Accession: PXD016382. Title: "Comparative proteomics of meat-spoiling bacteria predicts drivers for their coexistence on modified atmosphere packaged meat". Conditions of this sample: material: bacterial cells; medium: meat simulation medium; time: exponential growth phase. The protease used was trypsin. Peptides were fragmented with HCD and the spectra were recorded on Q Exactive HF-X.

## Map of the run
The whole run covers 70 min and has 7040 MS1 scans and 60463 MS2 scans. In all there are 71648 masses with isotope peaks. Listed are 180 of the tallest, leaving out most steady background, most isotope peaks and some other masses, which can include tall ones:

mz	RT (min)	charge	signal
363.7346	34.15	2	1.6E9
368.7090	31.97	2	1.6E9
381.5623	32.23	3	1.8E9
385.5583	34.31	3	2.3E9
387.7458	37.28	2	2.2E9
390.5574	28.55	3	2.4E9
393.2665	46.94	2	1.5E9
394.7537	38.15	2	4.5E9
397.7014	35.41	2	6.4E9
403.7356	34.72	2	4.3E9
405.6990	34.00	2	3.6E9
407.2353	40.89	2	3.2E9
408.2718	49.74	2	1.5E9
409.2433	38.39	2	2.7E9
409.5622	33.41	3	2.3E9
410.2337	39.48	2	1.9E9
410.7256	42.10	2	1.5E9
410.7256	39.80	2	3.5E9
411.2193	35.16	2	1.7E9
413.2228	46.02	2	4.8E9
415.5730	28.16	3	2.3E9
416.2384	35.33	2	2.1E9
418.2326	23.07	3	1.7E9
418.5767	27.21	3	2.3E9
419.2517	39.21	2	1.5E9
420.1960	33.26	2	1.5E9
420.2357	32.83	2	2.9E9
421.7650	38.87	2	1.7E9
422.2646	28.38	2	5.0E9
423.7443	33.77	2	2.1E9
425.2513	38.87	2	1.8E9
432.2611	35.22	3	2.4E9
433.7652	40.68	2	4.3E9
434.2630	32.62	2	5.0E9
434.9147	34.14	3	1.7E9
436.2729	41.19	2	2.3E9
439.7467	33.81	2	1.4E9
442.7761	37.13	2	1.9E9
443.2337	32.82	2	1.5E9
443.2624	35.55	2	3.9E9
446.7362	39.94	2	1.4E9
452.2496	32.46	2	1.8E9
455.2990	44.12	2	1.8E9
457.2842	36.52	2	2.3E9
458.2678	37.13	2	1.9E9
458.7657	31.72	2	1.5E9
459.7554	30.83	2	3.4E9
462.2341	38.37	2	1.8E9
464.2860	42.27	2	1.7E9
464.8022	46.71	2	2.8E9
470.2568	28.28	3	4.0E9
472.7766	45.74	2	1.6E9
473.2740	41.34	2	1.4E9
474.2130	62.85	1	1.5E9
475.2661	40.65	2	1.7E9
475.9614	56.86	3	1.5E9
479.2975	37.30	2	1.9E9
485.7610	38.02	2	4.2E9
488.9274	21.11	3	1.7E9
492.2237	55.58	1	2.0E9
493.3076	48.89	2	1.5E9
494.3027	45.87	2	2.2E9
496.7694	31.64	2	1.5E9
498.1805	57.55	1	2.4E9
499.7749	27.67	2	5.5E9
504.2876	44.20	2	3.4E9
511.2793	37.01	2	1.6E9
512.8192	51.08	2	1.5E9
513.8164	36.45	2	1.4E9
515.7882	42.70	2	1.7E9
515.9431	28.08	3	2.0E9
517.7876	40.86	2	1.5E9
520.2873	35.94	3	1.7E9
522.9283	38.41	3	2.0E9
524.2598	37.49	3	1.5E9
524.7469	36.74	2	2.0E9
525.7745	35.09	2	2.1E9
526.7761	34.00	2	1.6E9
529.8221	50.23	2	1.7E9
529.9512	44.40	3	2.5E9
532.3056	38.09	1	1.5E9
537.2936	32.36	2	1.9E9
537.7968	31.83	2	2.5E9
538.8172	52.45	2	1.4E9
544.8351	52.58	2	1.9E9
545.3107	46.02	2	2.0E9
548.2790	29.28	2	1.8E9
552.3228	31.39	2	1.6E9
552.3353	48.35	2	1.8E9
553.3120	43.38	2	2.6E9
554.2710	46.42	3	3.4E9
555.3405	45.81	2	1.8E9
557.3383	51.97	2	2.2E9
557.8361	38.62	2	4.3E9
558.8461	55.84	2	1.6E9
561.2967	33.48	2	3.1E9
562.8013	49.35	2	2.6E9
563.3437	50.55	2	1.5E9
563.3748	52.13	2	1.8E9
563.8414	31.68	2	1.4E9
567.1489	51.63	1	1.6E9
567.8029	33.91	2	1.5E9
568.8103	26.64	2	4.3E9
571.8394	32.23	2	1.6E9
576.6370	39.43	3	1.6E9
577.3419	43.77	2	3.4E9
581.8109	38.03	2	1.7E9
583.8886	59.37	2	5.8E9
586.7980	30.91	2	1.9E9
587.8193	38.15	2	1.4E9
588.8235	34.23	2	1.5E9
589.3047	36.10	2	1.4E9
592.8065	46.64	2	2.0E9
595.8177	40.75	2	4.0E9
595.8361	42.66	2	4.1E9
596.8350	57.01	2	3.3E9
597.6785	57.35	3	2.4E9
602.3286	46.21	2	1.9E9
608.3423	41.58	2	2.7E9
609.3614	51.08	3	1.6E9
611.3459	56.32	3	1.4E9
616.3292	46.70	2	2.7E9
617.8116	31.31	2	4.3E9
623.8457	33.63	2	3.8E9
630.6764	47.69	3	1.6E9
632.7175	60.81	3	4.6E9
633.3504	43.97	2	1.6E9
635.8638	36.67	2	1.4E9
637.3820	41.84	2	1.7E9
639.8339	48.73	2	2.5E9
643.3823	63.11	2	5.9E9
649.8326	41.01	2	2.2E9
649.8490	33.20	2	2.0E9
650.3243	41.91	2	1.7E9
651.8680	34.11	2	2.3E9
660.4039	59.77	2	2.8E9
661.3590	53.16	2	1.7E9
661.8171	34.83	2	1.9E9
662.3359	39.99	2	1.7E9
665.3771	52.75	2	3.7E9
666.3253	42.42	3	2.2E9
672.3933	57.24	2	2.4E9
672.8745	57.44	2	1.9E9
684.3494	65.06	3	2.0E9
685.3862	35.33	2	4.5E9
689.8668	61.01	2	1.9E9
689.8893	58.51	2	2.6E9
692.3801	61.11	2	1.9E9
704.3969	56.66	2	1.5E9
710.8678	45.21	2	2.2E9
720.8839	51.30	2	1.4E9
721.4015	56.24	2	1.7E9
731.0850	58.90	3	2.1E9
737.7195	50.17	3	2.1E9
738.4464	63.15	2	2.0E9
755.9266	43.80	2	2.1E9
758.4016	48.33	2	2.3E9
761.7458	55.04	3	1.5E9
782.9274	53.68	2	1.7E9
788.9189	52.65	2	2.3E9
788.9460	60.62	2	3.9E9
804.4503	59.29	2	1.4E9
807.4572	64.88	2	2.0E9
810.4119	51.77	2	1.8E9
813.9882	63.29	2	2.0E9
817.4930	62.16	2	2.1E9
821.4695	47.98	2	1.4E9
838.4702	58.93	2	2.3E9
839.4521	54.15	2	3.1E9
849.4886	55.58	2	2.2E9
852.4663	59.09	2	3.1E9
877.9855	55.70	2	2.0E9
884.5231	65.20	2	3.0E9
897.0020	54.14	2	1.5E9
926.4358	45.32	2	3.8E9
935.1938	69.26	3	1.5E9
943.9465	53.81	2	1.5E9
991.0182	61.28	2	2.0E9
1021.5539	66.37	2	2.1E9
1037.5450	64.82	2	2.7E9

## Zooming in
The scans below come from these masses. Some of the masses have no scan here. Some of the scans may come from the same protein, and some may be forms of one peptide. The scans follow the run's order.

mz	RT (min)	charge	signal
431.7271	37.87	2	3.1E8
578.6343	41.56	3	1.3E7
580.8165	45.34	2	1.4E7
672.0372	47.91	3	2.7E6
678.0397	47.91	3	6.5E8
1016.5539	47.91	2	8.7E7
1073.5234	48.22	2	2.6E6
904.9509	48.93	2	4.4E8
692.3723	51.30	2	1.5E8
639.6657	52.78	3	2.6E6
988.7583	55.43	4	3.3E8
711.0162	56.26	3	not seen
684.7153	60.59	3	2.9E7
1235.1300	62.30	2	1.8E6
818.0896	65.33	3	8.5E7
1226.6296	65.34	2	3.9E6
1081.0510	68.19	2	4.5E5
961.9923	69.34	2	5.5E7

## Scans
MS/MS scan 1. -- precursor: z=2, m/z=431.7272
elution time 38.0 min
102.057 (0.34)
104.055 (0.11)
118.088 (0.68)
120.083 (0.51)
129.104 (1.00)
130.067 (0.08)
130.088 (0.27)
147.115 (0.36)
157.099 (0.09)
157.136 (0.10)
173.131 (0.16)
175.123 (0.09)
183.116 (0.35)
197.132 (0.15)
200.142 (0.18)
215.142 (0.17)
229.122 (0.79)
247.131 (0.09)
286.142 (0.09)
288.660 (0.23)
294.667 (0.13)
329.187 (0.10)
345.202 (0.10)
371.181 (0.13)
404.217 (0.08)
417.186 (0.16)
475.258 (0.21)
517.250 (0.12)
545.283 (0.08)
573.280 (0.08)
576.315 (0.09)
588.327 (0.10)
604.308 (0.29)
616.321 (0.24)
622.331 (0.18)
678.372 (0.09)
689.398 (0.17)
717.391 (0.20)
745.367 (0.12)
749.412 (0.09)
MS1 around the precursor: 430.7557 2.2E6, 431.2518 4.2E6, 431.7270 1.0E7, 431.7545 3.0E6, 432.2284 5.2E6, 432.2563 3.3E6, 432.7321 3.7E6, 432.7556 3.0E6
Leading candidate: AKEMGVEV (likely)
Interpreted peaks: imm E at 102.057, imm M at 104.055, y1 at 118.088, b2-NH3 at 183.116, b2 at 200.142, y2-H2O at 229.122, y2 at 247.131, internal GVE at 286.142, b3 at 329.187, internal EMGV at 417.186, b5 at 517.250, a6 at 588.327, b6 at 616.321, b7 at 745.367

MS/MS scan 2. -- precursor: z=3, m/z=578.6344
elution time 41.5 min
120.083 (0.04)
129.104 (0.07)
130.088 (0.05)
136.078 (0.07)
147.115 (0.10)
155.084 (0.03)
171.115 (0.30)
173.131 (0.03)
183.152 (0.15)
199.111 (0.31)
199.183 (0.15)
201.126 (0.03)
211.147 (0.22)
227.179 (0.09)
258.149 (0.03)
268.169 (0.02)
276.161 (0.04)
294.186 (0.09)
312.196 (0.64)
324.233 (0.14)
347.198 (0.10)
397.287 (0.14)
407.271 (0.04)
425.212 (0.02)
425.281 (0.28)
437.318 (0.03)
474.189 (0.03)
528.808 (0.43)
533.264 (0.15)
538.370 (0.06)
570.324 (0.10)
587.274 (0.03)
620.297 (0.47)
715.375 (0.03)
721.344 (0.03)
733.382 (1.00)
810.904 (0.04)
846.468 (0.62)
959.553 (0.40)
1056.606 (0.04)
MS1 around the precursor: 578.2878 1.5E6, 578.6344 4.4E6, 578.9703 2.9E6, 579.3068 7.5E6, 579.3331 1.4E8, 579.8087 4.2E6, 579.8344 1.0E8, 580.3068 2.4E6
Leading candidate: LSQNFHVAEQFTGQK (unlikely)
Interpreted peaks: imm F at 120.083, y1-NH3 at 130.088, y1 at 147.115, a2 at 173.131, b2 at 201.126, y2-NH3 at 258.149, b4-H2O at 425.212, b13-H2O++ at 721.344, y14++ at 810.904

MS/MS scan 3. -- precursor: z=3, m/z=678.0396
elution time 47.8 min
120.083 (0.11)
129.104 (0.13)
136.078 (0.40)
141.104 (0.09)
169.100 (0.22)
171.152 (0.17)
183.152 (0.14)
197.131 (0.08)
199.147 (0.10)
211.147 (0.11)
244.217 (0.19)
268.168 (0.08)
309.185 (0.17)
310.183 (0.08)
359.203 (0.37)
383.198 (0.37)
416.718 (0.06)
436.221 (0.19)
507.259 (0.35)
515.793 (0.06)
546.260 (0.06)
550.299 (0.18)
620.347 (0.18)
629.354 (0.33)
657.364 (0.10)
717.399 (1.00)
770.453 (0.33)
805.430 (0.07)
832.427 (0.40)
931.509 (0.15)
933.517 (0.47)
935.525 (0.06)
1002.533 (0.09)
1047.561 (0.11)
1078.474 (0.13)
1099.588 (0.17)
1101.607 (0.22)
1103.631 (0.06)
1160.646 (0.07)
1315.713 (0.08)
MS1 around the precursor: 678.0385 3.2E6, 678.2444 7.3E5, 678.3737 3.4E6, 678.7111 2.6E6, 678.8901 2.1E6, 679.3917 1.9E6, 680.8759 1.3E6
Leading candidate: KLTEQGIYPAVDPLASSSR (confident)
Interpreted peaks: imm Y at 136.078, internal PA-CO at 141.104, internal PA at 169.100, internal PL-CO at 183.152, internal PL at 211.147, internal PAV at 268.168, y7++ at 359.203, internal PAVD at 383.198, y8++ at 416.718, y4 at 436.221, y5 at 507.259, b9++ at 515.793, y11++ at 550.299, y6 at 620.347, b6 at 657.364, y7 at 717.399, b7 at 770.453, y8 at 832.427, b8 at 933.517, y10 at 1002.533, y11 at 1099.588, b10 at 1101.607, b12 at 1315.713

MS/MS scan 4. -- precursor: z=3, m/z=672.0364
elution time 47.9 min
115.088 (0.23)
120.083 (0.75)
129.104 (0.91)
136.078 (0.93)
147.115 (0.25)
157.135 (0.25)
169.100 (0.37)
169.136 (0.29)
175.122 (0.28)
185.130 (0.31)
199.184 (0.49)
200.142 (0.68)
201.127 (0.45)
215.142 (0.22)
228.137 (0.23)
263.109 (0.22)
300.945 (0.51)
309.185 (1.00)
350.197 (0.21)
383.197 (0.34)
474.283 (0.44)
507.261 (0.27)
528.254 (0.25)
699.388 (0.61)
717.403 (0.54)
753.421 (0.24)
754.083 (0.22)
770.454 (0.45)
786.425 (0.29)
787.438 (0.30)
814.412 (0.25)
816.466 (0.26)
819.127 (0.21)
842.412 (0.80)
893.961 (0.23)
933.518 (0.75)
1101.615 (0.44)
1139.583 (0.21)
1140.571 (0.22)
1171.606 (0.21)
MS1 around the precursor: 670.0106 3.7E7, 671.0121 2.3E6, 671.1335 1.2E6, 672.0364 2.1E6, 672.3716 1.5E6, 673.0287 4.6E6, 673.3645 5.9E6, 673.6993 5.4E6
Leading candidate: KLTEQGIYPAVD[-18.0106]PLASSSR (unlikely)
Interpreted peaks: imm Y at 136.078, y1 at 175.122, y7-H2O++ at 350.197, y5 at 507.261, y7-H2O at 699.388, y7 at 717.403, b7-NH3 at 753.421, b7 at 770.454, y8 at 814.412, b8 at 933.518, b10 at 1101.615

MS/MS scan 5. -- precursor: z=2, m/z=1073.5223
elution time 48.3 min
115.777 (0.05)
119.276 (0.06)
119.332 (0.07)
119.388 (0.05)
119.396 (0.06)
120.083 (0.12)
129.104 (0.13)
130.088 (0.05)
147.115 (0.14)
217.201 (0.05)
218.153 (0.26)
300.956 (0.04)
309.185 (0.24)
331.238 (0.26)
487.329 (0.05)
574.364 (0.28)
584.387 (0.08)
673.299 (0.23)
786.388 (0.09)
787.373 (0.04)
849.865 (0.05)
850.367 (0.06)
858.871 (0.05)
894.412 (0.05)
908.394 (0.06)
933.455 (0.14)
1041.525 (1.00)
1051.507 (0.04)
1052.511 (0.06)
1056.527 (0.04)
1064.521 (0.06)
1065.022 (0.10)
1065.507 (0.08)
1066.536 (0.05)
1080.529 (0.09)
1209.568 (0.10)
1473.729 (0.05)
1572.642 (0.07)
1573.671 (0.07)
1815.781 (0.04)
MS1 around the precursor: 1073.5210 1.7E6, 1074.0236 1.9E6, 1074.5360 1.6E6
Leading candidate: TREGNDLFFEM[+15.9949]TDSGVIAK (confident)
Interpreted peaks: imm F at 120.083, y1-H2O at 129.104, y1-NH3 at 130.088, y1 at 147.115, y2 at 218.153, y3 at 331.238, y5 at 487.329, y6 at 574.364, b6 at 673.299, b7 at 786.388, b15-H2O++ at 849.865, b15-NH3++ at 850.367, b15++ at 858.871, b16++ at 908.394, b8 at 933.455, precursor-CH4SO++ at 1041.525, precursor-H2O++ at 1064.521, precursor-NH3++ at 1065.022, y10 at 1066.536, b9 at 1080.529, b10 at 1209.568, y13 at 1473.729, b16 at 1815.781

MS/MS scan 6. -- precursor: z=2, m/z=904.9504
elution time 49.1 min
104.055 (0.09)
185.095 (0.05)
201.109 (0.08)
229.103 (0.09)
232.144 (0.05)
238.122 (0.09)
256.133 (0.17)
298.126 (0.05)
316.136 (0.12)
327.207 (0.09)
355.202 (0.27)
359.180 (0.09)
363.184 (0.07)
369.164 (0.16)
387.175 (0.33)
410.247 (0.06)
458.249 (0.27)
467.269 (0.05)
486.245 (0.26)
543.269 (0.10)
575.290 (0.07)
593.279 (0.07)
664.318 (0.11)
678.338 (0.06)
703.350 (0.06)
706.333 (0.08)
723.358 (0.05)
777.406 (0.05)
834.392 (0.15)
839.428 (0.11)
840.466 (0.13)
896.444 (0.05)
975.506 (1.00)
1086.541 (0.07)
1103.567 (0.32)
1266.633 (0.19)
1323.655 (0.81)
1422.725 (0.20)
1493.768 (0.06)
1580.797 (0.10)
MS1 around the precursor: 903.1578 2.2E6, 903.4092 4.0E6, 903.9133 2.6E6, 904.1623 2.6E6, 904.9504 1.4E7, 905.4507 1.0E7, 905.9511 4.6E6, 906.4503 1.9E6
Leading candidate: MPSAVGYQPTLATEMGR (confident)
Interpreted peaks: imm M at 104.055, internal PS at 185.095, a2 at 201.109, b2 at 229.103, y2 at 232.144, internal PSA-H2O at 238.122, internal PSA at 256.133, b3-H2O at 298.126, b3 at 316.136, internal PSAV at 355.202, a4 at 359.180, y3 at 363.184, b4-H2O at 369.164, b4 at 387.175, a5 at 458.249, b5 at 486.245, b6 at 543.269, internal PSAVGY at 575.290, y5 at 593.279, y6 at 664.318, a7 at 678.338, y13-NH3++ at 703.350, b7 at 706.333, y7 at 777.406, b8 at 834.392, y16++ at 839.428, precursor-NH3++ at 896.444, y9 at 975.506, y10-NH3 at 1086.541, y10 at 1103.567, y11 at 1266.633, y12 at 1323.655, y13 at 1422.725, y14 at 1493.768, y15 at 1580.797

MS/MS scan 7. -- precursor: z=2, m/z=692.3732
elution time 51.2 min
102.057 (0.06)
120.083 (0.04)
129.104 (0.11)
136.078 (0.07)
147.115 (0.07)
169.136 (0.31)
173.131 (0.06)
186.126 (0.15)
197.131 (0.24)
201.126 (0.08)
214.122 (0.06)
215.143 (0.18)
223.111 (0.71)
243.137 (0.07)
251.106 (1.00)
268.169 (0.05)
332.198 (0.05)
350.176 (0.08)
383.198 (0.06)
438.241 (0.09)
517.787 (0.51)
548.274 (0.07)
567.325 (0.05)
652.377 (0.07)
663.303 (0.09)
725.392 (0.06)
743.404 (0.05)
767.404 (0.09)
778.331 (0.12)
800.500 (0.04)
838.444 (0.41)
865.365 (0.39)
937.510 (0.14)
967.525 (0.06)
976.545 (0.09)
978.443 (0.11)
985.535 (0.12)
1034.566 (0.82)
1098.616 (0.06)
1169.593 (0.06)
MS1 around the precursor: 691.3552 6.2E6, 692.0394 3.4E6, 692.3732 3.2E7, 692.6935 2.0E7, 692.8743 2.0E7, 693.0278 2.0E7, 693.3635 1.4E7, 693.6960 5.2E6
Leading candidate: SYVPVADTISGFK (confident)
Interpreted peaks: imm F at 120.083, y1-H2O at 129.104, imm Y at 136.078, y1 at 147.115, internal VP-CO at 169.136, internal IS-CO at 173.131, internal VP at 197.131, internal IS at 201.126, internal TI at 215.143, a2 at 223.111, b2 at 251.106, internal PVA at 268.169, b3 at 350.176, internal PVAD at 383.198, y4 at 438.241, y10++ at 517.787, y11++ at 567.325, y6 at 652.377, y7 at 767.404, y8 at 838.444, y9 at 937.510, y10 at 1034.566

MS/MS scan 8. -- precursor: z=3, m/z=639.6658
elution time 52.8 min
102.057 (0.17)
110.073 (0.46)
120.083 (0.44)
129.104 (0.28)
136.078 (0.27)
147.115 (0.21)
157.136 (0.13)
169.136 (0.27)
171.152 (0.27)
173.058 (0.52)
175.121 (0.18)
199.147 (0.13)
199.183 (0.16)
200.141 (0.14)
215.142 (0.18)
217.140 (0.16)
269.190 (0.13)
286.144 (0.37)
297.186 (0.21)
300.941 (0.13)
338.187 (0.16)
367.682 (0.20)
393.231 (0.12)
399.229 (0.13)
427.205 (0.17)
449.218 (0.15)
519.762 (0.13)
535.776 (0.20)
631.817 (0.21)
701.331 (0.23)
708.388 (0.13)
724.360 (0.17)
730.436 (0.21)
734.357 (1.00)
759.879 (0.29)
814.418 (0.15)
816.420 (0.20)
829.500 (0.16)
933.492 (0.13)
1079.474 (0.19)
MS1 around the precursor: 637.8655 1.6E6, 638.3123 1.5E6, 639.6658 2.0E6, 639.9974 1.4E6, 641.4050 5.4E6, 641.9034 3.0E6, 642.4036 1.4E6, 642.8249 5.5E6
Leading candidate: [+43.0058]-EILAGKYDHLPEDAFR (probable)
Interpreted peaks: imm E at 102.057, imm H at 110.073, imm F at 120.083, imm Y at 136.078, b1 at 173.058, y1 at 175.121, b2 at 286.144, y6++ at 367.682, y3 at 393.231, b3 at 399.229, b9++ at 535.776, y12++ at 724.360, y6 at 734.357, y13++ at 759.879, y14++ at 816.420, b8 at 933.492

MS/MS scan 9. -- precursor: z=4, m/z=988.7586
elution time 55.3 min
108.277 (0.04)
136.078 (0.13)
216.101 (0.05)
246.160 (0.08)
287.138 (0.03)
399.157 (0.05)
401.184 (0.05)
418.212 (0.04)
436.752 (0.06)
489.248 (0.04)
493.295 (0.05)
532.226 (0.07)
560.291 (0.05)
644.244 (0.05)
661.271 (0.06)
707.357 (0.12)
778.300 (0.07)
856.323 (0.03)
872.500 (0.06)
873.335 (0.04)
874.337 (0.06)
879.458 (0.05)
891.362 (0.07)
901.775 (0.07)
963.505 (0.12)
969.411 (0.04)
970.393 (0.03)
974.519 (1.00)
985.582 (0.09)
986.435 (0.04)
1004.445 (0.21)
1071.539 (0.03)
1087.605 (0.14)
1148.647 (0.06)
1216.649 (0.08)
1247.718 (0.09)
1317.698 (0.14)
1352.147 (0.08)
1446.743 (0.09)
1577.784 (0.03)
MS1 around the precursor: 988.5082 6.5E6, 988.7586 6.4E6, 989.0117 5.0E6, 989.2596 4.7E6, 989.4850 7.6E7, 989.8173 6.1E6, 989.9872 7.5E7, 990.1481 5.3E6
Leading candidate: KGSVTSIQAIYVPADDYTDPAPATTFAHLDATTNLER via the M+2 peak (possible)
Interpreted peaks: imm Y at 136.078, y2-NH3 at 287.138, internal PADD at 399.157, b9++ at 436.752, b10++ at 493.295, b9 at 872.500, y16++ at 879.458, y25+++ at 901.775, y18++ at 963.505, b10 at 985.582, y20++ at 1071.539, b11 at 1148.647, b12 at 1247.718, y25++ at 1352.147

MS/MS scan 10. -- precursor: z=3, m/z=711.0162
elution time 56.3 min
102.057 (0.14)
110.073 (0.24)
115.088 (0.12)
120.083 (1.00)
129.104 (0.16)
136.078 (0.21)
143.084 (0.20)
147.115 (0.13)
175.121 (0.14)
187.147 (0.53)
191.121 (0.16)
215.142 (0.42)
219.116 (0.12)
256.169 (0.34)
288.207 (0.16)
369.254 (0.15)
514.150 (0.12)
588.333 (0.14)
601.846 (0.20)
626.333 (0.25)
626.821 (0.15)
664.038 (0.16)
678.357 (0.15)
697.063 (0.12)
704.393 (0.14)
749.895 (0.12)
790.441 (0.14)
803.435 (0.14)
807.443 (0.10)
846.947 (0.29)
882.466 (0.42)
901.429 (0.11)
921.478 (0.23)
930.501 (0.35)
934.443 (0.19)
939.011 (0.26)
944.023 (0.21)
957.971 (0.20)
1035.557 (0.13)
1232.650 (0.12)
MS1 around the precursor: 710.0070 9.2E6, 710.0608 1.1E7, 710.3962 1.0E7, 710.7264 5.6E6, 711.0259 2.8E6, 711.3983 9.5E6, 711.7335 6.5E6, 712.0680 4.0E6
Leading candidate: TREGN[+0.9840]DLFFEMTDSGVIAK (unlikely)
Interpreted peaks: imm F at 120.083, y1 at 147.115, y8 at 790.441, y9 at 921.478, b8 at 934.443

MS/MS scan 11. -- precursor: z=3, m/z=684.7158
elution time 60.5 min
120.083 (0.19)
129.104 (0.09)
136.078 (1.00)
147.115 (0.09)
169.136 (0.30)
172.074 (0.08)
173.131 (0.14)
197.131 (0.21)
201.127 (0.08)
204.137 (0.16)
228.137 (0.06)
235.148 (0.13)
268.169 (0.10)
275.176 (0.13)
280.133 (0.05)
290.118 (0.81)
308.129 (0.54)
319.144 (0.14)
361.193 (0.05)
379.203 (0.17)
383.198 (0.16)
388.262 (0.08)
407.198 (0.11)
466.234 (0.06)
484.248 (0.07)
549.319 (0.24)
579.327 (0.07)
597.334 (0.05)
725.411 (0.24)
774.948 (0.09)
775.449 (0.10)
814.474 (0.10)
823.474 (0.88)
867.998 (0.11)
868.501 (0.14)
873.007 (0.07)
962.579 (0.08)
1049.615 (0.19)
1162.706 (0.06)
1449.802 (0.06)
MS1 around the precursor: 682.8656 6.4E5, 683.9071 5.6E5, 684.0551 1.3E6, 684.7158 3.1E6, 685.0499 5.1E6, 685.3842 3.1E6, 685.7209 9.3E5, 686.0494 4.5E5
Leading candidate: GSYVPVADTISGFKEILAGK (confident)
Interpreted peaks: imm F at 120.083, y1-H2O at 129.104, imm Y at 136.078, y1 at 147.115, internal VP-CO at 169.136, internal IS-CO at 173.131, internal VP at 197.131, internal IS at 201.127, y2 at 204.137, internal PVA at 268.169, y3 at 275.176, a3 at 280.133, b3-H2O at 290.118, b3 at 308.129, a4 at 379.203, internal PVAD at 383.198, y4 at 388.262, b4 at 407.198, internal PVADT at 484.248, internal PVADTI at 597.334, y14++ at 725.411, y15++ at 774.948, y15++ 13C at 775.449, y16-H2O++ at 814.474, y16++ at 823.474, y17++ at 873.007, y9 at 962.579, y10 at 1049.615, y11 at 1162.706

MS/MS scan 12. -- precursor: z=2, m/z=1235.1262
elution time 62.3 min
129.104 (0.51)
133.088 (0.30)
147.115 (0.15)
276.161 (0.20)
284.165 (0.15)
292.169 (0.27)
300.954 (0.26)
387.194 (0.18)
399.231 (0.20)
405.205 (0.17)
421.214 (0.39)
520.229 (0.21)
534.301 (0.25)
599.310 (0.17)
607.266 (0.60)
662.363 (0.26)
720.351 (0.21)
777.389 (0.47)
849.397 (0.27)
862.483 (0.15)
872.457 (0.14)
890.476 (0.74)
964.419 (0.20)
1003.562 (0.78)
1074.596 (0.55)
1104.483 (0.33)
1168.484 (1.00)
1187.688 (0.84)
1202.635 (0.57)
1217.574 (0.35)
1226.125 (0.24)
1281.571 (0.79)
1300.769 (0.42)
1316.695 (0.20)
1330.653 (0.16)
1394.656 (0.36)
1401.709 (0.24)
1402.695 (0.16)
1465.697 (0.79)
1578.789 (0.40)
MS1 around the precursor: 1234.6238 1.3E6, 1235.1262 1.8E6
Leading candidate: YKELQDIIAILGM[+15.9949]DEISDEEK via the M+1 peak (confident)
Interpreted peaks: y1-H2O at 129.104, y1 at 147.115, y2 at 276.161, b2 at 292.169, y3-H2O at 387.194, y3 at 405.205, b3 at 421.214, y4 at 520.229, b4 at 534.301, y5 at 607.266, b5 at 662.363, y6 at 720.351, b6 at 777.389, y7 at 849.397, a7 at 862.483, b7-H2O at 872.457, b7 at 890.476, y8 at 964.419, b8 at 1003.562, b9 at 1074.596, y10-CH4SO at 1104.483, y10 at 1168.484, b10 at 1187.688, precursor-CH4SO++ at 1202.635, y11-CH4SO at 1217.574, precursor-NH3++ at 1226.125, y11 at 1281.571, b11 at 1300.769, y12-CH4SO at 1330.653, y12 at 1394.656, y13 at 1465.697, y14 at 1578.789

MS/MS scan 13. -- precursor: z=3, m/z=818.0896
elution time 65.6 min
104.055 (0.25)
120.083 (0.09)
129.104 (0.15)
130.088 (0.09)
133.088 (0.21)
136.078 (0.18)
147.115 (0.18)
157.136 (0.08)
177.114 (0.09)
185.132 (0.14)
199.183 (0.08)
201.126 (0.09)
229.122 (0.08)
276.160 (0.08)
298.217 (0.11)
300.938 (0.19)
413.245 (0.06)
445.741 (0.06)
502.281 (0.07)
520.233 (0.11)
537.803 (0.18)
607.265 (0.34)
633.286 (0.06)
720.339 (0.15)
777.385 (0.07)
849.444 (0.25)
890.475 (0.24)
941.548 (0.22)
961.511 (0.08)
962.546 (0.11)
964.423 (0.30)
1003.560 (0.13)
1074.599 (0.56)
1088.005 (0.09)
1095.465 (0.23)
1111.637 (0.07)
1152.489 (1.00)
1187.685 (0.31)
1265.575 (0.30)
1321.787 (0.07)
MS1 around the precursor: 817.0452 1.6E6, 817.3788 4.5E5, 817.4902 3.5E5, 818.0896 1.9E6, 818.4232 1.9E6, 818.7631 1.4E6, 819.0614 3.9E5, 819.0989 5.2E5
Leading candidate: YKELQDIIAILGMDEISDEEK (confident)
Interpreted peaks: imm M at 104.055, y1-H2O at 129.104, y1-NH3 at 130.088, imm Y at 136.078, y1 at 147.115, internal IA-CO at 157.136, internal IA at 185.132, internal IS at 201.126, internal DI at 229.122, y2 at 276.160, internal IIA at 298.217, internal DIIA at 413.245, b7++ at 445.741, b8++ at 502.281, y4 at 520.233, b9++ at 537.803, y5 at 607.265, y11++ at 633.286, b6 at 777.385, b7 at 890.475, y8 at 964.423, b8 at 1003.560, b9 at 1074.599, y9 at 1095.465, y10 at 1152.489, b10 at 1187.685, y11 at 1265.575

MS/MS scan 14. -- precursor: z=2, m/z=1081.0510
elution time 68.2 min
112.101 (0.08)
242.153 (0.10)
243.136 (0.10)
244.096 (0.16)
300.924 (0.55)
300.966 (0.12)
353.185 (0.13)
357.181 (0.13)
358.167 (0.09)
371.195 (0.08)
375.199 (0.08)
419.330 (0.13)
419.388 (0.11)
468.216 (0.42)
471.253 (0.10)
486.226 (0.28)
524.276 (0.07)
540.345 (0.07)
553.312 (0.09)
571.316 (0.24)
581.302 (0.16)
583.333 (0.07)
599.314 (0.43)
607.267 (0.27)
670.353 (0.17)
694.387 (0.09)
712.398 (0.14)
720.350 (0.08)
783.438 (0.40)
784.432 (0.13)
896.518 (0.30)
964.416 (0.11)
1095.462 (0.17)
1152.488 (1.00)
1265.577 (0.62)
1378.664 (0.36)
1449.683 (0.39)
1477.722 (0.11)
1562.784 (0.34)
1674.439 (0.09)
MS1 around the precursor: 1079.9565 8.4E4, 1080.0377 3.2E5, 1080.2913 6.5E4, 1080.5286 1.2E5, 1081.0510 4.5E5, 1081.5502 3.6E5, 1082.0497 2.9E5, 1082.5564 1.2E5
Relative to scan 13, the neutral mass is about 291.16 Da lighter. The peaks in common include that scan's y5, y8, y9, y10 and y11. Shifted by that mass: that scan's b6 to 486.226 (b4 here), b7 to 599.314 (b5 here), b8 to 712.398 (b6 here), b9 to 783.438 (b7 here), b10 to 896.518 (b8 here).
Leading candidate: ELQDIIAILGMDEISDEEK (confident)
Interpreted peaks: internal LQ at 242.153, b2 at 243.136, internal QD at 244.096, b3-H2O at 353.185, internal LQD at 357.181, internal DEI at 358.167, b3 at 371.195, b4-H2O at 468.216, b4 at 486.226, a5 at 571.316, b5-H2O at 581.302, b5 at 599.314, y5 at 607.267, b6-H2O at 694.387, b6 at 712.398, y6 at 720.350, b7 at 783.438, b8 at 896.518, y8 at 964.416, y9 at 1095.462, y10 at 1152.488, y11 at 1265.577, y12 at 1378.664, y13 at 1449.683, y14 at 1562.784

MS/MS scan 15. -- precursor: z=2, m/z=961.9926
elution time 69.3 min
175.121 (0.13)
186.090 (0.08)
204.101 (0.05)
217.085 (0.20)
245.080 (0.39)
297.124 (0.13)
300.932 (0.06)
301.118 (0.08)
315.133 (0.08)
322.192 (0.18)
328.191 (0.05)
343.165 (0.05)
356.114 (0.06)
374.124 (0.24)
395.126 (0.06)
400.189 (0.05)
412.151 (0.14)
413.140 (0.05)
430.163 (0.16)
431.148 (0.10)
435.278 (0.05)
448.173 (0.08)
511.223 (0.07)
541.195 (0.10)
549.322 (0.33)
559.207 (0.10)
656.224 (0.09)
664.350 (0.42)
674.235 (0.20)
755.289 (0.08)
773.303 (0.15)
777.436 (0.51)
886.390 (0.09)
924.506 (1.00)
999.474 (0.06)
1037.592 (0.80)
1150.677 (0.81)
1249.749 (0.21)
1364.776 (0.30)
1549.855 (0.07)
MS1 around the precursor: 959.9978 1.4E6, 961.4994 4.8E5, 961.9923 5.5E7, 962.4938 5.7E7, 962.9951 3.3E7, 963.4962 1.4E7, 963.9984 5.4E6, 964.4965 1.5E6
Leading candidate: DEEGQDVLLFIDNIFR (confident)
Interpreted peaks: y1 at 175.121, internal GQ at 186.090, a2 at 217.085, b2 at 245.080, internal EGQ-H2O at 297.124, internal GQD at 301.118, internal EGQ at 315.133, y2 at 322.192, internal DVL at 328.191, internal QDV at 343.165, b3-H2O at 356.114, b3 at 374.124, internal GQDV at 400.189, b4-H2O at 413.140, internal EGQD at 430.163, b4 at 431.148, y3 at 435.278, b5-H2O at 541.195, y4 at 549.322, b5 at 559.207, b6-H2O at 656.224, y5 at 664.350, b6 at 674.235, b7-H2O at 755.289, b7 at 773.303, y6 at 777.436, b8 at 886.390, y7 at 924.506, b9 at 999.474, y8 at 1037.592, y9 at 1150.677, y10 at 1249.749, y11 at 1364.776, y13 at 1549.855

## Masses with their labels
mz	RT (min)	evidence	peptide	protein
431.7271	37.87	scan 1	AKEMGVEV (uncertain)	atpD, if the peptide is right
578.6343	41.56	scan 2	LSQNFHVAEQFTGQK (only a guess)	atpD, if the peptide is right
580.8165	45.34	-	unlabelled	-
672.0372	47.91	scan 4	KLTEQGIYPAVD[-18.0106]PLASSSR (only a guess)	atpD, if the peptide is right
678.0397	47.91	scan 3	KLTEQGIYPAVDPLASSSR	atpD
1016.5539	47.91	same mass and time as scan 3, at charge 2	KLTEQGIYPAVDPLASSSR	atpD
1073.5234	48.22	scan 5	TREGNDLFFEM[+15.9949]TDSGVIAK	atpD
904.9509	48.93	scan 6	MPSAVGYQPTLATEMGR	atpD
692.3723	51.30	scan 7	SYVPVADTISGFK	atpD
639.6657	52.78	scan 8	[+43.0058]-EILAGKYDHLPEDAFR	atpD
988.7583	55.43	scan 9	KGSVTSIQAIYVPADDYTDPAPATTFAHLDATTNLER via the M+2 peak (uncertain)	atpD, if the peptide is right
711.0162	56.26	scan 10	TREGN[+0.9840]DLFFEMTDSGVIAK (only a guess)	atpD, if the peptide is right
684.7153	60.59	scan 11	GSYVPVADTISGFKEILAGK	atpD
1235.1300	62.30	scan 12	YKELQDIIAILGM[+15.9949]DEISDEEK via the M+1 peak	atpD
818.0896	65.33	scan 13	YKELQDIIAILGMDEISDEEK	atpD
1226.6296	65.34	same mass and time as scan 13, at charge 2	YKELQDIIAILGMDEISDEEK	atpD
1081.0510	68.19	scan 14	ELQDIIAILGMDEISDEEK	atpD
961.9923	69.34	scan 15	DEEGQDVLLFIDNIFR	atpD

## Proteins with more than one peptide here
- Scans 3, 5, 6, 7, 8, 11, 12, 13, 14 and 15: 9 peptides of ATP synthase subunit beta (atpD, A0A2X0QPK8). These scans cover residues 195-213, 244-259, 274-290, 337-355, 380-400 and 428-457 of its 476 residues. Scans 1, 2, 4, 9 and 10 may belong here too.